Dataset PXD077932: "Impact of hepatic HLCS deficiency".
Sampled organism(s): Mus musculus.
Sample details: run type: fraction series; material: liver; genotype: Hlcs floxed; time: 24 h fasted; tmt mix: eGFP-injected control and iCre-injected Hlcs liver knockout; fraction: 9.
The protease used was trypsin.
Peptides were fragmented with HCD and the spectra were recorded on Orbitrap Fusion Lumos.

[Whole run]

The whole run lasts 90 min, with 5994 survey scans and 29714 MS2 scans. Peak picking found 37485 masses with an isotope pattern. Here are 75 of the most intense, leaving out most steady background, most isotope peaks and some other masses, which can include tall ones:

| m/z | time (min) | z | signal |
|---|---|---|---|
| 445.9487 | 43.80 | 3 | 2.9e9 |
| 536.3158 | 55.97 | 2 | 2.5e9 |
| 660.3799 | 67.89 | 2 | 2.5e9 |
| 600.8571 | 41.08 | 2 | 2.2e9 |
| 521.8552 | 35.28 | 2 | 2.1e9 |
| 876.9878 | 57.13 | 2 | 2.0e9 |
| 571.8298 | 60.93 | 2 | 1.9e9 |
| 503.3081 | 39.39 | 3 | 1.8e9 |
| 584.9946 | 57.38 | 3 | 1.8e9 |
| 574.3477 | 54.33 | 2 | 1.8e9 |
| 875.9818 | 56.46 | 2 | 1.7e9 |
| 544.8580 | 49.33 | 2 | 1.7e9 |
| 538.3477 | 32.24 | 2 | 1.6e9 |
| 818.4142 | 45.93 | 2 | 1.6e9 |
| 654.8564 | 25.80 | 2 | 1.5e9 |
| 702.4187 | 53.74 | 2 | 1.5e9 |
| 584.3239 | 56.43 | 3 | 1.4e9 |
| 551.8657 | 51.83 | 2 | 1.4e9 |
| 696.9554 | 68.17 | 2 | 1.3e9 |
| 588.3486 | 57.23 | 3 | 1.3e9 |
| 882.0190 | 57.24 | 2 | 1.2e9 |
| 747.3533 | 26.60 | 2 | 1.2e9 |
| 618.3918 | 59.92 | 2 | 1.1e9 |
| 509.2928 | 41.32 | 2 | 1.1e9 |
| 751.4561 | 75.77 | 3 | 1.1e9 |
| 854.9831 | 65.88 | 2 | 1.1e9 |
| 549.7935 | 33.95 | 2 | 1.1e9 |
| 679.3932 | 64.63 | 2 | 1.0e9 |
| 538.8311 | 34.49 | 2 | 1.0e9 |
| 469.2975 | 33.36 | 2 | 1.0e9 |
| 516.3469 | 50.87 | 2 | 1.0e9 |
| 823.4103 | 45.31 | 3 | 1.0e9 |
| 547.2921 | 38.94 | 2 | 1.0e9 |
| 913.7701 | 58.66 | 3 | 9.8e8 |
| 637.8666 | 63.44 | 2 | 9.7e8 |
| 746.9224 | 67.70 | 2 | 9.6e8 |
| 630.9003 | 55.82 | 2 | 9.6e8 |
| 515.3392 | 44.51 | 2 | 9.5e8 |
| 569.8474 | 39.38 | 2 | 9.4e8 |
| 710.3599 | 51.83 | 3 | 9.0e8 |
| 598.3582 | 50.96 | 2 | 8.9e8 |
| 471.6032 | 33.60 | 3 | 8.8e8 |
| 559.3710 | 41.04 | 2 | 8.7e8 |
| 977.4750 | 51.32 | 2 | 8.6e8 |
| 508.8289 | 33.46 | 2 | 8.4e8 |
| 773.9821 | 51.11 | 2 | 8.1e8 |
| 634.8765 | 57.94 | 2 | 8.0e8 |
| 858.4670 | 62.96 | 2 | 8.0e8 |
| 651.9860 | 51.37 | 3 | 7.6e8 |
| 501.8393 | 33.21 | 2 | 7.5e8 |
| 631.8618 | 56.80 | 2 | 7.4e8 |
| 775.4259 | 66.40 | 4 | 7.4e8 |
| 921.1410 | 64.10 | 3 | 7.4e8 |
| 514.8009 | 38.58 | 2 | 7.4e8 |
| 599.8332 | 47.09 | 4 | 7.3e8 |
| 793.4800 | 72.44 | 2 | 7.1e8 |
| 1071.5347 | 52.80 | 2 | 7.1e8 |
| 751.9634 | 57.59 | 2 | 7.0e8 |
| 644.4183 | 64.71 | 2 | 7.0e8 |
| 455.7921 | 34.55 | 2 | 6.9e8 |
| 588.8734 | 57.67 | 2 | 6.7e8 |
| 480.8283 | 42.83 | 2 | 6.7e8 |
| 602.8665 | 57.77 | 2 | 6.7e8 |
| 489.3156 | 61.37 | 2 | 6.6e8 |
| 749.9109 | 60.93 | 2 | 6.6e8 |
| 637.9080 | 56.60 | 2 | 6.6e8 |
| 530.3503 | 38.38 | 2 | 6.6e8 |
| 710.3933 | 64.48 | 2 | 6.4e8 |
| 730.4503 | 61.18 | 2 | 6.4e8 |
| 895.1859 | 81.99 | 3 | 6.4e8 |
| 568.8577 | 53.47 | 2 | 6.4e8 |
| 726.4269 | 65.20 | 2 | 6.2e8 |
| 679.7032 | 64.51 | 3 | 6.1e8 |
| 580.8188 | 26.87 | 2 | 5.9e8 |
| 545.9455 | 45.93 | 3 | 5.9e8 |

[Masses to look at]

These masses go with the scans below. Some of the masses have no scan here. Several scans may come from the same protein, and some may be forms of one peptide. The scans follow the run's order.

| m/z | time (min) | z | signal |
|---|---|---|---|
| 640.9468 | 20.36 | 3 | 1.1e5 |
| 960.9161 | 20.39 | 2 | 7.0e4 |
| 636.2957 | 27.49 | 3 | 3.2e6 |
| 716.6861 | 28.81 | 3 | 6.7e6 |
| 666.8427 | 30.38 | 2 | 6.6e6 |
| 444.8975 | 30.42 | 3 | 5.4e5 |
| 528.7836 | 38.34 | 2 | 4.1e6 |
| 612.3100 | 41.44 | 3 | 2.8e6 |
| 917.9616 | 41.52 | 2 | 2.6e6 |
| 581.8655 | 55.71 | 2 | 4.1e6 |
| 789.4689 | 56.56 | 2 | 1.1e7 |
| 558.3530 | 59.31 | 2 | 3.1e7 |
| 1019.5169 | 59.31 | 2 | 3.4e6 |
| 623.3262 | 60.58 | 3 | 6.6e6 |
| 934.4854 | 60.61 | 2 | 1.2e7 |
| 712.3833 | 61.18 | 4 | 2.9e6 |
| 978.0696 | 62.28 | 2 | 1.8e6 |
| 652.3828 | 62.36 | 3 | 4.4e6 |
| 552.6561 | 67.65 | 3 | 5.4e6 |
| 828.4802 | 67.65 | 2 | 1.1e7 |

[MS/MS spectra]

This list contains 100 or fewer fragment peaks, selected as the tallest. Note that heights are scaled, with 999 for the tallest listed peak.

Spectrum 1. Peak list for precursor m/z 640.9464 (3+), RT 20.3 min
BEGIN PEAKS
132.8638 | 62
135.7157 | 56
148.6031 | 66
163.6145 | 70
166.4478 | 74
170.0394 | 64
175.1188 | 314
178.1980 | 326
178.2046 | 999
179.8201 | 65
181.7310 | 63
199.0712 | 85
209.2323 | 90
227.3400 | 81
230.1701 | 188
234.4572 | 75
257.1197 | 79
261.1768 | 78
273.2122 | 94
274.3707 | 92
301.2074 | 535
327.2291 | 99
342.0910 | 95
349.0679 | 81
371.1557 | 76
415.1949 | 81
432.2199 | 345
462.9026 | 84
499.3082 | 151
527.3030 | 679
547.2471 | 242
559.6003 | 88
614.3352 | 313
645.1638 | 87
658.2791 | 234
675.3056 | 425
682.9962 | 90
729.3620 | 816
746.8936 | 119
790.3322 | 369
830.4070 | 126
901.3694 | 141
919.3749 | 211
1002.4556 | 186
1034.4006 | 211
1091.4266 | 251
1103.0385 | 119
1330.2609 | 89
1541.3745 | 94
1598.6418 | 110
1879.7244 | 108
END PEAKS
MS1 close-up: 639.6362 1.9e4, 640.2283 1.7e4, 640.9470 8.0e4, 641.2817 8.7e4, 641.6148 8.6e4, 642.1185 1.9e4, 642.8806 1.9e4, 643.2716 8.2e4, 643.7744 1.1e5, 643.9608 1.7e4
Ranking: {"(+229.16)-APESDTGDEDQDQER": 0.99}
From: Erythrocyte membrane protein band 4.1 like 1 (Epb41l1, E9PV14)
Fragment assignments:
175.1188,y1
432.2199,y3
547.2471,y4
675.3056,y5
790.3322,y6
919.3749,y7
1034.4006,y8
1091.4266,y9
301.2074,b1
527.3030,b3
614.3352,b4
729.3620,b5
830.4070,b6
1002.4556,b8
415.1949,y3-NH3
658.2791,y5-NH3
901.3694,y7-H2O
273.2122,a1
499.3082,a3
230.1701,tag ion

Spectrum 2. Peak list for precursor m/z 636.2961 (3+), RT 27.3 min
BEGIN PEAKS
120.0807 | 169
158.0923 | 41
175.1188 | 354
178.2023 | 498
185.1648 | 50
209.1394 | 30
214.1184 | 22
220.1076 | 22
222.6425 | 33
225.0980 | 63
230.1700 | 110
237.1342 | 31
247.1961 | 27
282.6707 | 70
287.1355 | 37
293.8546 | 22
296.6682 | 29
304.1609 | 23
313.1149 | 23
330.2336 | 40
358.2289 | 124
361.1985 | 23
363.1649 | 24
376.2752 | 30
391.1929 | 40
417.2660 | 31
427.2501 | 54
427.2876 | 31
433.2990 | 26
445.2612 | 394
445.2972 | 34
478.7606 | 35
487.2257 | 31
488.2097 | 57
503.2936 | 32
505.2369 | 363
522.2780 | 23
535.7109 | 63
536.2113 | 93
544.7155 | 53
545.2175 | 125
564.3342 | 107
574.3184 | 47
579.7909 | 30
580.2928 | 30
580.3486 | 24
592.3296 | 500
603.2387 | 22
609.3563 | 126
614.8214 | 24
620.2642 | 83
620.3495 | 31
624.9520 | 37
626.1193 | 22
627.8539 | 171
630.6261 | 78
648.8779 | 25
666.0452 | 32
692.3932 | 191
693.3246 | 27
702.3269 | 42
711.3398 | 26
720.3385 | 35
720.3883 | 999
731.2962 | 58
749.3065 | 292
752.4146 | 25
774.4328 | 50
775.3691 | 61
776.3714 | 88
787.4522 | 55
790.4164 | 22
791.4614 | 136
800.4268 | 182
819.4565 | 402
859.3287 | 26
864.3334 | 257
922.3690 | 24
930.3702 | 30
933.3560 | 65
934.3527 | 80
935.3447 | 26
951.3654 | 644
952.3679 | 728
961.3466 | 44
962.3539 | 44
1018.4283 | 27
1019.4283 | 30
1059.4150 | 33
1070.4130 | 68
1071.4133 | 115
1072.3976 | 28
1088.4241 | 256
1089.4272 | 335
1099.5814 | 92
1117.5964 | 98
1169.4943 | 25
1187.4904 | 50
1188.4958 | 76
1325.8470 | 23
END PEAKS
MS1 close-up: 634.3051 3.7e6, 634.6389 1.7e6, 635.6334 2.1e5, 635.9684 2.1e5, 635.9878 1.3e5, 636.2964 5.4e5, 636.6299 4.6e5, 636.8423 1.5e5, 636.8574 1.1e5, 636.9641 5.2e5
Ranking: {"(+229.16)-QSFQVHSDEDNSER": 0.99}
From: LYR motif-containing protein 9 (Lyrm9, Q3UN90)
Fragment assignments:
175.1188,y1
304.1609,y2
391.1929,y3
505.2369,y4
620.2642,y5
749.3065,y6
864.3334,y7
951.3654,y8
1088.4241,y9
544.7155,y9²⁺
1187.4904,y10
358.2289,b1
445.2612,b2
592.3296,b3
720.3883,b4
819.4565,b5
478.7606,b6²⁺
522.2780,b7²⁺
579.7909,b8²⁺
158.0923,y1-NH3
287.1355,y2-NH3
487.2257,y4-H2O
488.2097,y4-NH3
603.2387,y5-NH3
731.2962,y6-H2O
933.3560,y8-H2O
1070.4130,y9-H2O
535.7109,y9-H2O²⁺
427.2501,b2-H2O
574.3184,b3-H2O
330.2336,a1
417.2660,a2
564.3342,a3
692.3932,a4
791.4614,a5
630.6261,parent-NH3³⁺
209.1394,internal VH-CO
225.0980,internal HS
237.1342,internal VH
363.1649,internal SFQ
120.0807,F immonium
230.1700,tag ion
580.2928,b8²⁺ 13C
952.3679,y8 13C
1089.4272,y9 13C

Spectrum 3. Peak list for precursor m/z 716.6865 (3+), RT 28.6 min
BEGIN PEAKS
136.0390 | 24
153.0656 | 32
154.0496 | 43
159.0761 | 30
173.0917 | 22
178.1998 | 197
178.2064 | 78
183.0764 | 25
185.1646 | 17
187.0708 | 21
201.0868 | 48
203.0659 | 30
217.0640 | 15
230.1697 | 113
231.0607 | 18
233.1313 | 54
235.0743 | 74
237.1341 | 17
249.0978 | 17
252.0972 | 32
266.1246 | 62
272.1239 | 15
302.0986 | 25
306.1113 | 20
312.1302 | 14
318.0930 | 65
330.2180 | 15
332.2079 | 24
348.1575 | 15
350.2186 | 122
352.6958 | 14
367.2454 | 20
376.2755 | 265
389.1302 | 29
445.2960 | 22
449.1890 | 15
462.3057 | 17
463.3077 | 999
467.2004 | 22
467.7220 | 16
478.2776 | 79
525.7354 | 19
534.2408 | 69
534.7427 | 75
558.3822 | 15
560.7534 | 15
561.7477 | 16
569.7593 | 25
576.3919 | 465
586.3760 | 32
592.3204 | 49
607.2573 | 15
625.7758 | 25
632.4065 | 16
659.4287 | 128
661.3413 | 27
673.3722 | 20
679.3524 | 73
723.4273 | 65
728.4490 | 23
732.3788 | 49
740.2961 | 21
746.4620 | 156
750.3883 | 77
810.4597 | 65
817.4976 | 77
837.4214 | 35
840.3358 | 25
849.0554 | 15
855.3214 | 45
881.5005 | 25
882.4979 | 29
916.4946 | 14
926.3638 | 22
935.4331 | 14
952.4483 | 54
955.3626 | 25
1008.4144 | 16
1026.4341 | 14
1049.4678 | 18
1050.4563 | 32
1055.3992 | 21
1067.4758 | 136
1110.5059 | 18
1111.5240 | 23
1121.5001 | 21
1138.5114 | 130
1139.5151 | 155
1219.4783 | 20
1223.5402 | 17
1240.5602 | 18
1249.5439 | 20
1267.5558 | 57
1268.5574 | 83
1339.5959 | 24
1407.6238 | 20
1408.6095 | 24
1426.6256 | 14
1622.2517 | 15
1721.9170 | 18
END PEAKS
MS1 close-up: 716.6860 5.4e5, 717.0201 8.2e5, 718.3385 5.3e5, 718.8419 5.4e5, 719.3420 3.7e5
Ranking: {"LVHQNSASDDAEASM(+15.99)ISK(+229.16)": 0.99}
From: Cullin-1 (Cul1, Q9WTX6)
Fragment assignments:
376.2755,y1
463.3077,y2
576.3919,y3
723.4273,y4
810.4597,y5
881.5005,y6
350.2186,b3
478.2776,b4
592.3204,b5
679.3524,b6
750.3883,b7
837.4214,b8
952.4483,b9
1067.4758,b10
534.2408,b10²⁺
1138.5114,b11
569.7593,b11²⁺
1267.5558,b12
445.2960,y2-H2O
558.3822,y3-H2O
659.4287,y4-CH4SO
746.4620,y5-CH4SO
817.4976,y6-CH4SO
332.2079,b3-H2O
661.3413,b6-H2O
732.3788,b7-H2O
467.7220,b9-H2O²⁺
1049.4678,b10-H2O
1050.4563,b10-NH3
560.7534,b11-H2O²⁺
1249.5439,b12-H2O
1407.6238,b14-H2O
1408.6095,b14-NH3
185.1646,a2
159.0761,internal SA
173.0917,internal AE-CO
183.0764,internal AE-H2O
187.0708,internal DA
201.0868,internal AE
203.0659,internal SD
217.0640,internal SM(+15.99)-H2O
231.0607,internal DD
235.0743,internal SM(+15.99)
237.1341,internal VH
266.1246,internal HQ
272.1239,internal AEA
302.0986,internal DDA
306.1113,internal ASM(+15.99)
318.0930,internal SDD
348.1575,internal SM(+15.99)I
389.1302,internal ASDD
467.2004,internal HQNS
230.1697,tag ion
534.7427,b10²⁺ 13C
1139.5151,b11 13C
1268.5574,b12 13C

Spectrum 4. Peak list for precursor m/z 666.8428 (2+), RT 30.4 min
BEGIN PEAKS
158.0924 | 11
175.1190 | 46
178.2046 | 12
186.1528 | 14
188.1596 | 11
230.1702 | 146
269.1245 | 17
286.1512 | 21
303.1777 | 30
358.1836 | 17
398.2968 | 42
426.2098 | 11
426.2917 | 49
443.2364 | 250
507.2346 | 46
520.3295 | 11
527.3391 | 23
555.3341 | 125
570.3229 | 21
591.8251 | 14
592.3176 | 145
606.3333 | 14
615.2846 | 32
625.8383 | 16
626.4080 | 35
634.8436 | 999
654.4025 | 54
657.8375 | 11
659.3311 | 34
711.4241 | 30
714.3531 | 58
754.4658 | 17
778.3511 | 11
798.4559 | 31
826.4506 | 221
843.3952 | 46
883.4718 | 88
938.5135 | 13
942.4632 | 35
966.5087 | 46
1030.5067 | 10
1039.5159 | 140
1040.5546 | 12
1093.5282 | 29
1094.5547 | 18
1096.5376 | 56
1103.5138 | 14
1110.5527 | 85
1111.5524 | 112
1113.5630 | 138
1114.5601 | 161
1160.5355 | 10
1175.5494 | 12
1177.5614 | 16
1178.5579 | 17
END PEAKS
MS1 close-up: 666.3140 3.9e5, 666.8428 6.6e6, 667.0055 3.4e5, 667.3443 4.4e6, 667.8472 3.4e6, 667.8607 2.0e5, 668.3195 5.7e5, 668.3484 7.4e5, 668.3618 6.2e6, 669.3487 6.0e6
Ranking: {"(+229.16)-PVEVGDGM(+15.99)QR": 0.99}
From: Inter alpha-trypsin inhibitor, heavy chain 4 (Itih4, A6X935)
Fragment assignments:
175.1190,y1
303.1777,y2
507.2346,y4
778.3511,y7
426.2917,b2
555.3341,b3
654.4025,b4
711.4241,b5
826.4506,b6
883.4718,b7
1030.5067,b8
158.0924,y1-NH3
286.1512,y2-NH3
443.2364,y4-CH4SO
615.2846,y6-CH4SO
714.3531,y7-CH4SO
843.3952,y8-CH4SO
942.4632,y9-CH4SO
966.5087,b8-CH4SO
398.2968,a2
527.3391,a3
626.4080,a4
798.4559,a6
634.8436,parent-CH4SO²⁺
657.8375,parent-H2O²⁺
230.1702,tag ion

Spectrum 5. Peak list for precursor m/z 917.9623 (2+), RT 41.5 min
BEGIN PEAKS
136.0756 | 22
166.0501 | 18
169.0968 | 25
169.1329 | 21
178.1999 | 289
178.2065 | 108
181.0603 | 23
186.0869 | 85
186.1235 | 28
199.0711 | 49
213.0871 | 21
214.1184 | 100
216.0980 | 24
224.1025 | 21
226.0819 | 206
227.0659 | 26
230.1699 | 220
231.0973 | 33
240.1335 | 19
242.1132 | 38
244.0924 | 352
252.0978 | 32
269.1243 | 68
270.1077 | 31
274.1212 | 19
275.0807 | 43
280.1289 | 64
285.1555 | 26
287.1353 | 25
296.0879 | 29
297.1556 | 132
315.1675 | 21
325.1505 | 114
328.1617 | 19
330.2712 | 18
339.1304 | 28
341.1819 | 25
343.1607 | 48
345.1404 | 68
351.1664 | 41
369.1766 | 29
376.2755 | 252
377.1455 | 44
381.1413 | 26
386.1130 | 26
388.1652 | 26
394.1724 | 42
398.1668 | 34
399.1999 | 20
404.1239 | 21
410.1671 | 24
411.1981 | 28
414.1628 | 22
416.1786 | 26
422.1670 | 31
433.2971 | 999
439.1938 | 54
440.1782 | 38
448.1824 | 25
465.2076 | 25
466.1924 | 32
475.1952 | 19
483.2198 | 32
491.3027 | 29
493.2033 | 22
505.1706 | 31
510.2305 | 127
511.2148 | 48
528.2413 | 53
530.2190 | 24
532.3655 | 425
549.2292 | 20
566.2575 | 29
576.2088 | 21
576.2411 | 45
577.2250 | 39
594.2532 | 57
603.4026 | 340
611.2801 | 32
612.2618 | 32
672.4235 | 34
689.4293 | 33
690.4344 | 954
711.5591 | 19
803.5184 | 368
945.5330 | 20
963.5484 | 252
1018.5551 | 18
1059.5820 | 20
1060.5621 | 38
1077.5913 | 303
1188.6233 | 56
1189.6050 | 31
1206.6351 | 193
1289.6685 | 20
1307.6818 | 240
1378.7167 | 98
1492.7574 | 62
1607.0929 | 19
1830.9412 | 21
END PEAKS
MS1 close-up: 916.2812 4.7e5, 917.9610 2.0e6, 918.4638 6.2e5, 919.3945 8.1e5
Ranking: {"ENVNATENC(+57.02)ISAVGK(+229.16)": 0.99}
From: Importin-5 (Ipo5, Q8BKC5)
Fragment assignments:
376.2755,y1
433.2971,y2
532.3655,y3
603.4026,y4
690.4344,y5
803.5184,y6
963.5484,y7
1077.5913,y8
1206.6351,y9
1307.6818,y10
1378.7167,y11
1492.7574,y12
244.0924,b2
343.1607,b3
528.2413,b5
672.4235,y5-H2O
945.5330,y7-H2O
1059.5820,y8-H2O
1060.5621,y8-NH3
1188.6233,y9-H2O
1189.6050,y9-NH3
1289.6685,y10-H2O
226.0819,b2-H2O
227.0659,b2-NH3
325.1505,b3-H2O
439.1938,b4-H2O
440.1782,b4-NH3
510.2305,b5-H2O
511.2148,b5-NH3
611.2801,b6-H2O
612.2618,b6-NH3
216.0980,a2
315.1675,a3
186.0869,internal NA
186.1235,internal NV-CO
213.0871,internal TE-H2O
214.1184,internal NV
231.0973,internal TE
269.1243,internal NAT-H2O
274.1212,internal C(+57.02)I
275.0807,internal NC(+57.02)
285.1555,internal VNA
287.1353,internal NAT
328.1617,internal NVN
345.1404,internal TEN
386.1130,internal ENC(+57.02)-H2O
388.1652,internal NC(+57.02)I
399.1999,internal NVNA
404.1239,internal ENC(+57.02)
416.1786,internal NATE
475.1952,internal NC(+57.02)IS
505.1706,internal TENC(+57.02)
230.1699,tag ion

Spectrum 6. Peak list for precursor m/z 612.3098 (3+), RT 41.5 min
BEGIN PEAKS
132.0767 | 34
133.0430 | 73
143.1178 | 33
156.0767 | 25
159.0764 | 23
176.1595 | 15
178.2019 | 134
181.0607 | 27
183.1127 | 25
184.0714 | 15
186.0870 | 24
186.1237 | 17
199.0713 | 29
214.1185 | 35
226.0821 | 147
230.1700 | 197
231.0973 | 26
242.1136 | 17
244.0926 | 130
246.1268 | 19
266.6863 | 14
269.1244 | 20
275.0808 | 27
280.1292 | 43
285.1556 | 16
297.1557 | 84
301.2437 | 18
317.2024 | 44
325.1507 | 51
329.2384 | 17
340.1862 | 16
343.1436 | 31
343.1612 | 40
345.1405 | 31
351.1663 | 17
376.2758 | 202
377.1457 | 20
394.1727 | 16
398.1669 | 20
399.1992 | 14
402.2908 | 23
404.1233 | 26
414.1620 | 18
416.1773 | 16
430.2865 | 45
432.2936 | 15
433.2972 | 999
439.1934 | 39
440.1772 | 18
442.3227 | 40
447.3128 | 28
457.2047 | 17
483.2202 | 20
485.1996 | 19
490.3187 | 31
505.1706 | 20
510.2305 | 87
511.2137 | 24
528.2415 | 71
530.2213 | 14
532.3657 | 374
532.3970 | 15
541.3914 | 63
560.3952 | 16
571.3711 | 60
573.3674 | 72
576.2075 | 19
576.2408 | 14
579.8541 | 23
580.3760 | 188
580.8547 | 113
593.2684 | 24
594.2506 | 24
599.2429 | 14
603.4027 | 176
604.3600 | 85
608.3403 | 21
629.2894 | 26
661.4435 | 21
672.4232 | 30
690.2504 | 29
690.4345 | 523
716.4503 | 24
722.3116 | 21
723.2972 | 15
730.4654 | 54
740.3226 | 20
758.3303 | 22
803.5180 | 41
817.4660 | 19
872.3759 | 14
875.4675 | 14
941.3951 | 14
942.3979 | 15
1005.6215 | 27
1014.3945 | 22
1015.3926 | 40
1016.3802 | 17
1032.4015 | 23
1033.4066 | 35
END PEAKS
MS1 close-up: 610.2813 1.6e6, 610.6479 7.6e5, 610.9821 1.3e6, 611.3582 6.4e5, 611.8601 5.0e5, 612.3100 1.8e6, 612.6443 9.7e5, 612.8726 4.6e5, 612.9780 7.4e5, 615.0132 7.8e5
The same neutral mass as scan 5, at another charge and at about the same time. Shared peaks include that scan's b3, b5, y1, y2, y3, y4, y5 and y6.
Ranking: {"ENVNATENC(+57.02)ISAVGK(+229.16)": 0.99}
From: Importin-5 (Ipo5, Q8BKC5)
Fragment assignments:
376.2758,y1
433.2972,y2
532.3657,y3
266.6863,y3²⁺
603.4027,y4
690.4345,y5
803.5180,y6
244.0926,b2
343.1612,b3
457.2047,b4
528.2415,b5
629.2894,b6
758.3303,b7
872.3759,b8
1032.4015,b9
672.4232,y5-H2O
226.0821,b2-H2O
325.1507,b3-H2O
439.1934,b4-H2O
440.1772,b4-NH3
510.2305,b5-H2O
511.2137,b5-NH3
740.3226,b7-H2O
1014.3945,b9-H2O
159.0764,internal SA
186.0870,internal NA
186.1237,internal NV-CO
214.1185,internal NV
231.0973,internal TE
275.0808,internal NC(+57.02)
285.1556,internal VNA
345.1405,internal TEN
399.1992,internal NVNA
404.1233,internal ENC(+57.02)
416.1773,internal NATE
505.1706,internal TENC(+57.02)
133.0430,C(cam) immonium
230.1700,tag ion

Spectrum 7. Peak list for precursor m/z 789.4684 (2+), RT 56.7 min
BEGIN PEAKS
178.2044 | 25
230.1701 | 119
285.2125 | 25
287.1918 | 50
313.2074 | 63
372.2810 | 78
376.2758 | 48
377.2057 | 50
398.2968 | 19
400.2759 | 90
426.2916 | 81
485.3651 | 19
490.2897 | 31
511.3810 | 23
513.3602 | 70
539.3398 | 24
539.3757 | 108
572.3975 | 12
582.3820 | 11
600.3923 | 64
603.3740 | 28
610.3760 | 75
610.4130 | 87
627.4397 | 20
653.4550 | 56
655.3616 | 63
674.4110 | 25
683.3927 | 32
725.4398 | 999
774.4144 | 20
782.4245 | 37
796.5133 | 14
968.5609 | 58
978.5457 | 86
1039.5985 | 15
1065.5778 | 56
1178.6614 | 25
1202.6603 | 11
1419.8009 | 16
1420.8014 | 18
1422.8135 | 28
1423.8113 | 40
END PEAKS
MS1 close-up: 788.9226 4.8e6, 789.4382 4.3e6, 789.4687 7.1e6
Ranking: {"(+229.16)-GIISPVGDAYK(+229.16)": 0.99}
From: Nicotinamide/nicotinic acid mononucleotide adenylyltransferase 1 (Nmnat1, Q9EPA7)
Fragment assignments:
376.2758,y1
539.3398,y2
610.3760,y3
782.4245,y5
978.5457,y7
1065.5778,y8
1178.6614,y9
287.1918,b1
400.2759,b2
513.3602,b3
600.3923,b4
796.5133,b6
968.5609,b8
1039.5985,b9
1202.6603,b10
582.3820,b4-H2O
372.2810,a2
485.3651,a3
572.3975,a4
230.1701,tag ion

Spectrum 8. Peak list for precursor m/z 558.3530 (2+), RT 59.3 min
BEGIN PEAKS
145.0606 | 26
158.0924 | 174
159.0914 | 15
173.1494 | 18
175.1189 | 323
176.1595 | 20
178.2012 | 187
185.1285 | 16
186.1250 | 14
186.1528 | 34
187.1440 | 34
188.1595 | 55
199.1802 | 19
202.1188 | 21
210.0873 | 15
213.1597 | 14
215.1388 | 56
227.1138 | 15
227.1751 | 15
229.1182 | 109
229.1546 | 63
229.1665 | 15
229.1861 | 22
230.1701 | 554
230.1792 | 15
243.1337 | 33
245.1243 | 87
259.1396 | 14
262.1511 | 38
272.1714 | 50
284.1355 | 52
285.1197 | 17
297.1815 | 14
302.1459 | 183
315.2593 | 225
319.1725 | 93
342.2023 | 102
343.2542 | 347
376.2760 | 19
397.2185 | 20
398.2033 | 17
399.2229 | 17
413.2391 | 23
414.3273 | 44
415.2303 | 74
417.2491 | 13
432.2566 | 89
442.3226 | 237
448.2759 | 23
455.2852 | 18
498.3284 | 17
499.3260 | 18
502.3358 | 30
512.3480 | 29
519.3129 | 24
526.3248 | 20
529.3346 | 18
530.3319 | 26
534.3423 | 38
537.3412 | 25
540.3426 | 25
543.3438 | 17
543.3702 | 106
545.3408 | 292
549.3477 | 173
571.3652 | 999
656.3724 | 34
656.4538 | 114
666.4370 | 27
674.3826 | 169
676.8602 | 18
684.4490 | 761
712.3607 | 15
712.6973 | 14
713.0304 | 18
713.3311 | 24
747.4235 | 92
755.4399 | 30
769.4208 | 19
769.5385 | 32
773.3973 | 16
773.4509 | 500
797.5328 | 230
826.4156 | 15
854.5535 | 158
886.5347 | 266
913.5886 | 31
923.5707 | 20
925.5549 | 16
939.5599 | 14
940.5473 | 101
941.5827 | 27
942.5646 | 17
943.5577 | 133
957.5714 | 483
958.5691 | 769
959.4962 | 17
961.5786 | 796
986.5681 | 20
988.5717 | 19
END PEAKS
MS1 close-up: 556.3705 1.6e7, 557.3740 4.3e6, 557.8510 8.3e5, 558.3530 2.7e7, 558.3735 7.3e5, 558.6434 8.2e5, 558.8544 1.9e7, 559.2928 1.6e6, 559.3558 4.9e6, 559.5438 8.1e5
Ranking: {"(+229.16)-LVEIIGSR": 0.99}
From: Ethylmalonyl-CoA decarboxylase (Echdc1, Q9D9V3)
Fragment assignments:
175.1189,y1
262.1511,y2
319.1725,y3
432.2566,y4
545.3408,y5
674.3826,y6
773.4509,y7
343.2542,b1
442.3226,b2
571.3652,b3
684.4490,b4
797.5328,b5
854.5535,b6
941.5827,b7
158.0924,y1-NH3
245.1243,y2-NH3
302.1459,y3-NH3
415.2303,y4-NH3
656.3724,y6-H2O
755.4399,y7-H2O
666.4370,b4-H2O
923.5707,b7-H2O
315.2593,a1
414.3273,a2
543.3702,a3
656.4538,a4
769.5385,a5
913.5886,a7
549.3477,parent-H2O²⁺
145.0606,internal GS
199.1802,internal II-CO
215.1388,internal EI-CO
227.1751,internal II
229.1182,internal VE
243.1337,internal EI
342.2023,internal VEI
413.2391,internal EIIG
455.2852,internal VEII
230.1701,tag ion

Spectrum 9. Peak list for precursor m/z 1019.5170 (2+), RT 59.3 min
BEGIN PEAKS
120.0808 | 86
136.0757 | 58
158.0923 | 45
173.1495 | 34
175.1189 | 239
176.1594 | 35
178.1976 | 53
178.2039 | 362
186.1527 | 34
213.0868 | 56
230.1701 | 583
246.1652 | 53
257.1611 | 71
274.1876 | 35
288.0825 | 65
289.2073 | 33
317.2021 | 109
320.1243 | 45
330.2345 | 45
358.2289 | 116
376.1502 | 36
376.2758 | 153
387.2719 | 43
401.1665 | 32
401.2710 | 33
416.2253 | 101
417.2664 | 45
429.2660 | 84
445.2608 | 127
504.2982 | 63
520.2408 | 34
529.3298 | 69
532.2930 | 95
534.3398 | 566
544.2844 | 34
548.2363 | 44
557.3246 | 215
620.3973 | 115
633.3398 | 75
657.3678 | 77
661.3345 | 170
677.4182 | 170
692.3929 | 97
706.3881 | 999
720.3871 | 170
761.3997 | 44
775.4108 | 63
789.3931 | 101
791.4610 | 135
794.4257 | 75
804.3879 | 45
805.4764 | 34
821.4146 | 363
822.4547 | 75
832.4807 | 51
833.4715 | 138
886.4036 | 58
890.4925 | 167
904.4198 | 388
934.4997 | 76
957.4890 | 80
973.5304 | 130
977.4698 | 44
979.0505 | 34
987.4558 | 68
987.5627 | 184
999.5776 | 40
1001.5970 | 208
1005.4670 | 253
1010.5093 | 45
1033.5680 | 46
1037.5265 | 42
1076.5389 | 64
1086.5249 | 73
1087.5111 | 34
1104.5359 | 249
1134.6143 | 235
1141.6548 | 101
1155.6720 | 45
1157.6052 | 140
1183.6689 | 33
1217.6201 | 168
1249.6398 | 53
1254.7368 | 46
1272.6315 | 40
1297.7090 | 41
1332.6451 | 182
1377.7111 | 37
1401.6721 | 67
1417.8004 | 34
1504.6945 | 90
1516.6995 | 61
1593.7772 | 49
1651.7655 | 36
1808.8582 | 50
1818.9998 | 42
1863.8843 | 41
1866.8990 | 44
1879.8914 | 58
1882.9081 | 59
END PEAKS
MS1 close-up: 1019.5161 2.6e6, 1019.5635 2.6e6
Ranking: {"(+229.16)-SQSEQDTVLN(+0.98)GDFIVR": 0.99}
From: Inter alpha-trypsin inhibitor, heavy chain 4 (Itih4, A6X935)
Fragment assignments:
175.1189,y1
274.1876,y2
387.2719,y3
534.3398,y4
706.3881,y6
821.4146,y7
934.4997,y8
1033.5680,y9
1134.6143,y10
1249.6398,y11
1377.7111,y12
1593.7772,y14
317.2021,b1
445.2608,b2
532.2930,b3
661.3345,b4
789.3931,b5
904.4198,b6
1005.4670,b7
1104.5359,b8
1217.6201,b9
1332.6451,b10
1504.6945,b12
1651.7655,b13
158.0923,y1-NH3
257.1611,y2-NH3
804.3879,y7-NH3
886.4036,b6-H2O
987.4558,b7-H2O
1086.5249,b8-H2O
1087.5111,b8-NH3
289.2073,a1
417.2664,a2
504.2982,a3
633.3398,a4
761.3997,a5
977.4698,a7
1076.5389,a8
1010.5093,parent-H2O²⁺
288.0825,internal N(+0.98)GD
320.1243,internal GDF
401.1665,internal LN(+0.98)GD
120.0808,F immonium
230.1701,tag ion

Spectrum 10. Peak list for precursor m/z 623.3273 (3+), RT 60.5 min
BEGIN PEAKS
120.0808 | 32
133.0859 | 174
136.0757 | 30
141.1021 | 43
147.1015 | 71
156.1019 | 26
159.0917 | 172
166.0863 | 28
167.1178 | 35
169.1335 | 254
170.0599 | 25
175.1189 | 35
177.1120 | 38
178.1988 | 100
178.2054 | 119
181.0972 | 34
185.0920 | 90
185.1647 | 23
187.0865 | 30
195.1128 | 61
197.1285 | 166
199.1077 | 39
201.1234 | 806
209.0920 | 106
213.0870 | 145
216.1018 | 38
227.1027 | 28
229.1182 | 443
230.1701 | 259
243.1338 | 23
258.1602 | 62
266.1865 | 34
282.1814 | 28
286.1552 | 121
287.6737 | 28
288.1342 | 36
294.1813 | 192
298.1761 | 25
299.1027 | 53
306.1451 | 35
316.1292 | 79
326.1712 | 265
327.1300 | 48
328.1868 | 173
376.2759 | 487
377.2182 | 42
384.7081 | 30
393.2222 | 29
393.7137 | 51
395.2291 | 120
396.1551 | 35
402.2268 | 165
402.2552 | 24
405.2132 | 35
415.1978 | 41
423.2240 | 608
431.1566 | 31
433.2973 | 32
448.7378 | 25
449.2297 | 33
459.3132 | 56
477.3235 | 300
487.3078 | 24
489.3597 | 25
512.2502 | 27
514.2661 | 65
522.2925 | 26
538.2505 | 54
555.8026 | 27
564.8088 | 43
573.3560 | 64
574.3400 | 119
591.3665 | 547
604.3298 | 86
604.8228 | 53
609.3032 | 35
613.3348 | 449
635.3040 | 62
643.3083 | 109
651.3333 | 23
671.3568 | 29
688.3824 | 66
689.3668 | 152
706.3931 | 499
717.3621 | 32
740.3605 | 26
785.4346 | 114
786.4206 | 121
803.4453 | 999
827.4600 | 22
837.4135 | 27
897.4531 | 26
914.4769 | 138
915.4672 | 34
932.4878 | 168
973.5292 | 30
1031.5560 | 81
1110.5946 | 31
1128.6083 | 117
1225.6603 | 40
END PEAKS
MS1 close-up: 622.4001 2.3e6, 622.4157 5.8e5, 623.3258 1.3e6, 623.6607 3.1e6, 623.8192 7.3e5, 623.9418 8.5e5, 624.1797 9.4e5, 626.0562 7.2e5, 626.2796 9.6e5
Ranking: {"DIVWEPPVEPDNTK(+229.16)": 0.99}
From: Inter alpha-trypsin inhibitor, heavy chain 4 (Itih4, A6X935)
Fragment assignments:
376.2759,y1
477.3235,y2
591.3665,y3
706.3931,y4
803.4453,y5
402.2268,y5²⁺
932.4878,y6
1031.5560,y7
1128.6083,y8
564.8088,y8²⁺
1225.6603,y9
613.3348,y9²⁺
229.1182,b2
328.1868,b3
514.2661,b4
643.3083,b5
740.3605,b6
837.4135,b7
459.3132,y2-H2O
573.3560,y3-H2O
574.3400,y3-NH3
287.6737,y3-NH3²⁺
688.3824,y4-H2O
689.3668,y4-NH3
785.4346,y5-H2O
786.4206,y5-NH3
393.2222,y5-H2O²⁺
393.7137,y5-NH3²⁺
914.4769,y6-H2O
915.4672,y6-NH3
1110.5946,y8-H2O
555.8026,y8-H2O²⁺
604.3298,y9-H2O²⁺
604.8228,y9-NH3²⁺
201.1234,a2
167.1178,internal PP-CO
169.1335,internal PV-CO
185.0920,internal PD-CO
195.1128,internal PP
197.1285,internal PV
199.1077,internal EP-CO
209.0920,internal EP-H2O
213.0870,internal PD
227.1027,internal EP
258.1602,internal VW-CO
286.1552,internal VW
288.1342,internal WE-CO
294.1813,internal PPV
316.1292,internal WE
326.1712,internal PVE
327.1300,internal PDN
415.1978,internal VWE
423.2240,internal EPPV
512.2502,internal VWEP
538.2505,internal PVEPD
635.3040,internal PPVEPD
159.0917,W immonium
230.1701,tag ion

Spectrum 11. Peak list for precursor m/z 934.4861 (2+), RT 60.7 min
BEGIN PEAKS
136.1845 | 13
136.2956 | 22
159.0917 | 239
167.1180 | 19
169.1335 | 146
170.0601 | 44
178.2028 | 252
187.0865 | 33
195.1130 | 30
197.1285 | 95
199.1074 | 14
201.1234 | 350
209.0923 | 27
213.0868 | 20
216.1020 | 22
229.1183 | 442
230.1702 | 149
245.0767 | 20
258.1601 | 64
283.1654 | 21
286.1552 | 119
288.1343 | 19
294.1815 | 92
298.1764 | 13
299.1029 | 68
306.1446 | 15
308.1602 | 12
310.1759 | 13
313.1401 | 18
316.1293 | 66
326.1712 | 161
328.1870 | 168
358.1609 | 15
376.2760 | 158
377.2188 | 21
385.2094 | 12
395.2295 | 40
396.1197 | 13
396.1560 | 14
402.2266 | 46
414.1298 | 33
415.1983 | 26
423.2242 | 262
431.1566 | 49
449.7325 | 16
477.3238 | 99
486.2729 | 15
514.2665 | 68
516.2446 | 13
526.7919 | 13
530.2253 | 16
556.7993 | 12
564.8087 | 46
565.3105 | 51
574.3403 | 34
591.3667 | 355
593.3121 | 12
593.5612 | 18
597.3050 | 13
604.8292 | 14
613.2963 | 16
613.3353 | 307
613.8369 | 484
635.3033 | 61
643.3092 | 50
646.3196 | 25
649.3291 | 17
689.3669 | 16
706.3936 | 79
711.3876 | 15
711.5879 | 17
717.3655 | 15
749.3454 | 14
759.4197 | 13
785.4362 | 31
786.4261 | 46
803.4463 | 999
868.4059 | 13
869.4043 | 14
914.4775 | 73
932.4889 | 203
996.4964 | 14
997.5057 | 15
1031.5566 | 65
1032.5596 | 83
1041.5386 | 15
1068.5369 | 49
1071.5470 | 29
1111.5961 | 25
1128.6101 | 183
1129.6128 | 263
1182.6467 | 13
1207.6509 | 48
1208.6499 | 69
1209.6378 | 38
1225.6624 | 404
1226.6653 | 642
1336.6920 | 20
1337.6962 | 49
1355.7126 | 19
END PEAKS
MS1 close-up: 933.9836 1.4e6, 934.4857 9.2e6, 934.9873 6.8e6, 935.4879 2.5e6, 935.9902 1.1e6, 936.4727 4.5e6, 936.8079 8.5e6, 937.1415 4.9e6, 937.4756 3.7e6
Same neutral mass as scan 10, in a different charge state and at about the same time. Shared peaks include scan 10's y4, y5, y6, y7, y8, y8²⁺, y9 and y9²⁺.
Ranking: {"DIVWEPPVEPDNTK(+229.16)": 0.99}
From: Inter alpha-trypsin inhibitor, heavy chain 4 (Itih4, A6X935)
Fragment assignments:
376.2760,y1
477.3238,y2
591.3667,y3
706.3936,y4
803.4463,y5
932.4889,y6
1031.5566,y7
1128.6101,y8
564.8087,y8²⁺
1225.6624,y9
613.3353,y9²⁺
229.1183,b2
328.1870,b3
514.2665,b4
643.3092,b5
574.3403,y3-NH3
689.3669,y4-NH3
785.4362,y5-H2O
786.4261,y5-NH3
914.4775,y6-H2O
1207.6509,y9-H2O
1336.6920,y10-H2O
310.1759,b3-H2O
201.1234,a2
486.2729,a4
167.1180,internal PP-CO
169.1335,internal PV-CO
195.1130,internal PP
197.1285,internal PV
213.0868,internal PD
258.1601,internal VW-CO
286.1552,internal VW
288.1343,internal WE-CO
294.1815,internal PPV
308.1602,internal PVE-H2O
316.1293,internal WE
326.1712,internal PVE
415.1983,internal VWE
423.2242,internal EPPV
635.3033,internal PPVEPD
159.0917,W immonium
230.1702,tag ion
565.3105,y8²⁺ 13C
1032.5596,y7 13C
1208.6499,y9-H2O 13C

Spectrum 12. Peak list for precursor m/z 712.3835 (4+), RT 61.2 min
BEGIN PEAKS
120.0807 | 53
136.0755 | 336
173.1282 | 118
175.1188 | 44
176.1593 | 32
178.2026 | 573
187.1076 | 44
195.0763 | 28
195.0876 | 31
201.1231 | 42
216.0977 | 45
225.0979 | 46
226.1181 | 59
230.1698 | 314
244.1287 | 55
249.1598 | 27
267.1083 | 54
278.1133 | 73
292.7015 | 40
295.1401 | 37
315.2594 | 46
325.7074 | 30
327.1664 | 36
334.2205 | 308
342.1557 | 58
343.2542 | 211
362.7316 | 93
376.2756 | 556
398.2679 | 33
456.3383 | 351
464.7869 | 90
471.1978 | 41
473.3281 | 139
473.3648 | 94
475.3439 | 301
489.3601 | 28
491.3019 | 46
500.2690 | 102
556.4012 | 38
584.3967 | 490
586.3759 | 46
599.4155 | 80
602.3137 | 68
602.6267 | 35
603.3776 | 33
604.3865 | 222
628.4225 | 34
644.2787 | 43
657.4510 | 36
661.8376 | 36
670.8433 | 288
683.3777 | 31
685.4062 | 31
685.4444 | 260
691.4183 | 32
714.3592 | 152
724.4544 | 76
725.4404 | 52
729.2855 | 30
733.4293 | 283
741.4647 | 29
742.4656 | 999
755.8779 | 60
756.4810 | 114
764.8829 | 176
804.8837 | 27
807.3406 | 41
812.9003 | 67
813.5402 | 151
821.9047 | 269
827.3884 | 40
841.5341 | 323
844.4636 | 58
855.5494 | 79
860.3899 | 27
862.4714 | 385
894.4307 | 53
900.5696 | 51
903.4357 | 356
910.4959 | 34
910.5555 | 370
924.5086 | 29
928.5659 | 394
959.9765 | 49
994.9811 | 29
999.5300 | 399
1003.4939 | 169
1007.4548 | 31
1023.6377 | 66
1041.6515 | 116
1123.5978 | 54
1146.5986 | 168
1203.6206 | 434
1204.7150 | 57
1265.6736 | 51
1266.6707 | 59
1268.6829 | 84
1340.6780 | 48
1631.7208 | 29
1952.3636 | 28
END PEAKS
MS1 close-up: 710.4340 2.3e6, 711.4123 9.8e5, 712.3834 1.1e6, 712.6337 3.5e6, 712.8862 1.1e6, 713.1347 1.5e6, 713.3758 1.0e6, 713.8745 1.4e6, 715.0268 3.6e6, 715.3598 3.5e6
Ranking: {"(+229.16)-LLQTGVSLYNTSHGFHEEEVK(+229.16)": 0.99}
From: Ethylmalonyl-CoA decarboxylase (Echdc1, Q9D9V3)
Fragment assignments:
376.2756,y1
475.3439,y2
604.3865,y3
733.4293,y4
862.4714,y5
999.5300,y6
500.2690,y6²⁺
1146.5986,y7
1203.6206,y8
602.3137,y8²⁺
1340.6780,y9
670.8433,y9²⁺
714.3592,y10²⁺
764.8829,y11²⁺
821.9047,y12²⁺
903.4357,y13²⁺
602.6267,y13³⁺
959.9765,y14²⁺
1003.4939,y15²⁺
343.2542,b1
456.3383,b2
584.3967,b3
685.4444,b4
742.4656,b5
841.5341,b6
928.5659,b7
1041.6515,b8
1204.7150,b9
586.3759,y3-H2O
844.4636,y5-H2O
661.8376,y9-H2O²⁺
755.8779,y11-H2O²⁺
812.9003,y12-H2O²⁺
894.4307,y13-H2O²⁺
994.9811,y15-NH3²⁺
724.4544,b5-H2O
725.4404,b5-NH3
910.5555,b7-H2O
1023.6377,b8-H2O
315.2594,a1
556.4012,a3
657.4510,a4
813.5402,a6
900.5696,a7
173.1282,internal SL-CO
187.1076,internal VS
195.0876,internal HG
201.1231,internal SL
216.0977,internal NT
225.0979,internal SH
226.1181,internal GVS-H2O
244.1287,internal GVS
267.1083,internal HE
278.1133,internal YN
342.1557,internal HGF
471.1978,internal GFHE
120.0807,F immonium
136.0755,Y immonium
230.1698,tag ion

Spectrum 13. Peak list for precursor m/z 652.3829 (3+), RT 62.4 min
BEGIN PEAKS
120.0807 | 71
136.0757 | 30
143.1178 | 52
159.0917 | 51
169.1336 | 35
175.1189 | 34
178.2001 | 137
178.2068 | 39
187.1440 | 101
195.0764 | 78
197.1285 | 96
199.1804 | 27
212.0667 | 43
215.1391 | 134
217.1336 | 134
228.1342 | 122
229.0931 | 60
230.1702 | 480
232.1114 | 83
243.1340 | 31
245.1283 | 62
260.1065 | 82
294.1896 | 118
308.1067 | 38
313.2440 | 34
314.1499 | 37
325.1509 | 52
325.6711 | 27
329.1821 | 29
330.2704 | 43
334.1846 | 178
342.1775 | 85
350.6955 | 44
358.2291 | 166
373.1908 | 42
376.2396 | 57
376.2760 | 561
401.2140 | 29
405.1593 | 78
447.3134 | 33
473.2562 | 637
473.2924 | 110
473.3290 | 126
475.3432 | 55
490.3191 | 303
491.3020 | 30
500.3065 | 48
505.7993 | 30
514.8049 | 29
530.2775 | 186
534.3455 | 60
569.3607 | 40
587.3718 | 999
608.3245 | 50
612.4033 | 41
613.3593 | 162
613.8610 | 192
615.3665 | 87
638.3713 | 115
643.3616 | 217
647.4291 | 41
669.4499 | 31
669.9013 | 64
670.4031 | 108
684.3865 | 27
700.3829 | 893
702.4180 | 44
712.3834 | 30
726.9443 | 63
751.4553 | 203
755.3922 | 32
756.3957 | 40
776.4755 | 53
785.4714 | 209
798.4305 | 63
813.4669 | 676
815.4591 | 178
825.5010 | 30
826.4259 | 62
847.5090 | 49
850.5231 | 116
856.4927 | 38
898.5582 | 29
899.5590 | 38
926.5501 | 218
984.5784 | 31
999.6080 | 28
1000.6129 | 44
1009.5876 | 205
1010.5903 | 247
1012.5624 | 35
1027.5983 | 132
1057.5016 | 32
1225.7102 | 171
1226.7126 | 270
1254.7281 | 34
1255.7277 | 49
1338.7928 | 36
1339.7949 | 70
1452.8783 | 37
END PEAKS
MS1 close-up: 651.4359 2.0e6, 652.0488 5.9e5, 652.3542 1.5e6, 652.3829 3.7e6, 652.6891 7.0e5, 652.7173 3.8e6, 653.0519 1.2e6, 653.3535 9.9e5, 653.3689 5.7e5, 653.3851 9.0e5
Ranking: {"(+229.16)-QN(+0.98)GIGILTLNNPNK(+229.16)": 0.99}
From: Ethylmalonyl-CoA decarboxylase (Echdc1, Q9D9V3)
Fragment assignments:
376.2760,y1
490.3191,y2
587.3718,y3
294.1896,y3²⁺
815.4591,y5
358.2291,b1
473.2562,b2
530.2775,b3
643.3616,b4
700.3829,b5
813.4669,b6
926.5501,b7
1027.5983,b8
1254.7281,b10
473.2924,y2-NH3
569.3607,y3-H2O
684.3865,y4-NH3
798.4305,y5-NH3
1012.5624,y7-NH3
1009.5876,b8-H2O
615.3665,a4
785.4714,a6
898.5582,a7
999.6080,a8
187.1440,internal LT-CO
197.1285,internal LT-H2O
215.1391,internal LT
228.1342,internal LN
229.0931,internal NN
329.1821,internal TLN
342.1775,internal LNN
230.1702,tag ion
1010.5903,b8-H2O 13C
1255.7277,b10 13C

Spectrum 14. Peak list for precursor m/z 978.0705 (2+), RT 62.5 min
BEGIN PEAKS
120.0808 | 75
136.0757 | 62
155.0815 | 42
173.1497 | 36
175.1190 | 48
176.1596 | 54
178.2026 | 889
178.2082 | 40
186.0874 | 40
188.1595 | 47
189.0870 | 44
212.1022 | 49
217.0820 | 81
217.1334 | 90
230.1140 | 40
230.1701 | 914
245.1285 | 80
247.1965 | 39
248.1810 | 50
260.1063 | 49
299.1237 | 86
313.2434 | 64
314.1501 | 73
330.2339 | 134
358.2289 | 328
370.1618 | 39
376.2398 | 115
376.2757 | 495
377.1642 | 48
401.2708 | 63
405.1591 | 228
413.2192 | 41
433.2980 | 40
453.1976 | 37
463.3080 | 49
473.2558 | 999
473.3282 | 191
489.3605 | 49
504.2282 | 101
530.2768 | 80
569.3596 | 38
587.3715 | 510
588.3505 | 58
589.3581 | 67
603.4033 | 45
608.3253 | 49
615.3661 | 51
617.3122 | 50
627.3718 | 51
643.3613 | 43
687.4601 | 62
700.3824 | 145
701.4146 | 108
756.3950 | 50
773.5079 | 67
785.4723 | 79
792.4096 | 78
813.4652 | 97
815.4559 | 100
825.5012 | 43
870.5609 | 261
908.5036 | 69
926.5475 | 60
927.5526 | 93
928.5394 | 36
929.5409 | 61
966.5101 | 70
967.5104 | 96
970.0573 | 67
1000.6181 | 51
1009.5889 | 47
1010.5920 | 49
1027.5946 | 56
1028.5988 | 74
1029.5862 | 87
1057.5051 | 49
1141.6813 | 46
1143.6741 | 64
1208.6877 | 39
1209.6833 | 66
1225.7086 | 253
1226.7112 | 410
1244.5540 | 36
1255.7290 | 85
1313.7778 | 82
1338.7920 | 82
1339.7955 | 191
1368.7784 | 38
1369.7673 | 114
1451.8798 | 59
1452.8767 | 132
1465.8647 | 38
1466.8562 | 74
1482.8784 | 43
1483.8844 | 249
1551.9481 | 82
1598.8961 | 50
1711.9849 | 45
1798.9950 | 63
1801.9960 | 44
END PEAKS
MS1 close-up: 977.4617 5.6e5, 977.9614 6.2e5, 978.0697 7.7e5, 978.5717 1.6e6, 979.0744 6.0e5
Same neutral mass as scan 13, in a different charge state and at about the same time. Shared peaks include scan 13's b4, b5, b6, b7, b8, y1, y3 and y5.
Ranking: {"(+229.16)-QN(+0.98)GIGILTLNNPNK(+229.16)": 0.99}
From: Ethylmalonyl-CoA decarboxylase (Echdc1, Q9D9V3)
Fragment assignments:
376.2757,y1
587.3715,y3
701.4146,y4
815.4559,y5
928.5394,y6
1029.5862,y7
1482.8784,y12
358.2289,b1
473.2558,b2
530.2768,b3
643.3613,b4
700.3824,b5
813.4652,b6
926.5475,b7
1027.5946,b8
1368.7784,b11
569.3596,y3-H2O
1465.8647,y12-NH3
1009.5889,b8-H2O
330.2339,a1
615.3661,a4
785.4723,a6
230.1701,tag ion
1010.5920,b8-H2O 13C

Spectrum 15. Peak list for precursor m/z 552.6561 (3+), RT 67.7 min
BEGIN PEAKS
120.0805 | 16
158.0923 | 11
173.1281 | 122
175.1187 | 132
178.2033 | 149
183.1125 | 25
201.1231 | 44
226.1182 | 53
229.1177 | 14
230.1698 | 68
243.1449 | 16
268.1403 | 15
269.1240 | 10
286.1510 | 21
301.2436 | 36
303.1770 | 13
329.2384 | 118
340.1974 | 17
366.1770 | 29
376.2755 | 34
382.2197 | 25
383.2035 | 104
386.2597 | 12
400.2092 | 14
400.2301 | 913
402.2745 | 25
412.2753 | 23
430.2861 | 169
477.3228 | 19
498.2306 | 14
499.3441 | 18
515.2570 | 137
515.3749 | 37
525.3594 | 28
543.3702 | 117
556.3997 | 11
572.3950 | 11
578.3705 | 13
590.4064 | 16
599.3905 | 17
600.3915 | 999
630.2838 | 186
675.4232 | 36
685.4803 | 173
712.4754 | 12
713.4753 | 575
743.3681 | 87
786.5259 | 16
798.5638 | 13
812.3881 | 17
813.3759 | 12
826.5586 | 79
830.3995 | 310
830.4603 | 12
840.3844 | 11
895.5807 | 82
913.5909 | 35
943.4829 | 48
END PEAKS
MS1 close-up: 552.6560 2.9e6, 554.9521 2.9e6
Ranking: {"(+229.16)-VTIGLLSLDDPQR": 0.99}
From: Inter alpha-trypsin inhibitor, heavy chain 4 (Itih4, A6X935)
Fragment assignments:
175.1187,y1
303.1770,y2
400.2301,y3
515.2570,y4
630.2838,y5
743.3681,y6
830.3995,y7
943.4829,y8
329.2384,b1
430.2861,b2
543.3702,b3
600.3915,b4
713.4753,b5
826.5586,b6
913.5909,b7
158.0923,y1-NH3
286.1510,y2-NH3
382.2197,y3-H2O
383.2035,y3-NH3
498.2306,y4-NH3
812.3881,y7-H2O
813.3759,y7-NH3
412.2753,b2-H2O
525.3594,b3-H2O
895.5807,b7-H2O
301.2436,a1
515.3749,a3
572.3950,a4
685.4803,a5
798.5638,a6
173.1281,internal LS-CO
183.1125,internal LS-H2O
201.1231,internal LS
226.1182,internal PQ
229.1177,internal LD
230.1698,tag ion

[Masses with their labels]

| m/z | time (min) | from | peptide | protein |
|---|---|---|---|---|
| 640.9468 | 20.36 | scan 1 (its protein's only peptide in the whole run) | (+229.16)-APESDTGDEDQDQER | Epb41l1 (rests on one peptide) |
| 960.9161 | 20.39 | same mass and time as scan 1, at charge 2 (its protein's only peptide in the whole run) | (+229.16)-APESDTGDEDQDQER | Epb41l1 (rests on one peptide) |
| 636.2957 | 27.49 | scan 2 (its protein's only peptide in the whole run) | (+229.16)-QSFQVHSDEDNSER | Lyrm9 (rests on one peptide) |
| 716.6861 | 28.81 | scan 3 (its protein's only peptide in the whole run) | LVHQNSASDDAEASM(+15.99)ISK(+229.16) | Cul1 (rests on one peptide) |
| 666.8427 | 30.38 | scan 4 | (+229.16)-PVEVGDGM(+15.99)QR | Itih4 |
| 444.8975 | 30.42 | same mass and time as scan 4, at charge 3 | (+229.16)-PVEVGDGM(+15.99)QR | Itih4 |
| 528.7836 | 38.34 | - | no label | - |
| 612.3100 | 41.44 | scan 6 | ENVNATENC(+57.02)ISAVGK(+229.16) | Ipo5 |
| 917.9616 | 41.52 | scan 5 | ENVNATENC(+57.02)ISAVGK(+229.16) | Ipo5 |
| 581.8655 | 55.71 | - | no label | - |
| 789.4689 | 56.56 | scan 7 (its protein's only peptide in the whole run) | (+229.16)-GIISPVGDAYK(+229.16) | Nmnat1 (rests on one peptide) |
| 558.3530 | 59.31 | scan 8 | (+229.16)-LVEIIGSR | Echdc1 |
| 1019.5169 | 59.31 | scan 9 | (+229.16)-SQSEQDTVLN(+0.98)GDFIVR | Itih4 |
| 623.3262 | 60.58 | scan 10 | DIVWEPPVEPDNTK(+229.16) | Itih4 |
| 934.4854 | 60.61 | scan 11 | DIVWEPPVEPDNTK(+229.16) | Itih4 |
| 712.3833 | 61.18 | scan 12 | (+229.16)-LLQTGVSLYNTSHGFHEEEVK(+229.16) | Echdc1 |
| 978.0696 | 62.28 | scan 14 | (+229.16)-QN(+0.98)GIGILTLNNPNK(+229.16) | Echdc1 |
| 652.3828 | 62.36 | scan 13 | (+229.16)-QN(+0.98)GIGILTLNNPNK(+229.16) | Echdc1 |
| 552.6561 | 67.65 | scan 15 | (+229.16)-VTIGLLSLDDPQR | Itih4 |
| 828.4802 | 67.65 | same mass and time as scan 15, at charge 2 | (+229.16)-VTIGLLSLDDPQR | Itih4 |

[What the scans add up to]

- Scans 4, 9, 10, 11 and 15: 4 peptides of Inter alpha-trypsin inhibitor, heavy chain 4 (Itih4, A6X935). These scans cover residues 225-240, 608-617, 855-867 and 893-906 of its 942 residues.
- Scans 8, 12, 13 and 14: 3 peptides of Ethylmalonyl-CoA decarboxylase (Echdc1, Q9D9V3). These scans cover residues 39-59, 76-89 and 214-221 of its 322 residues.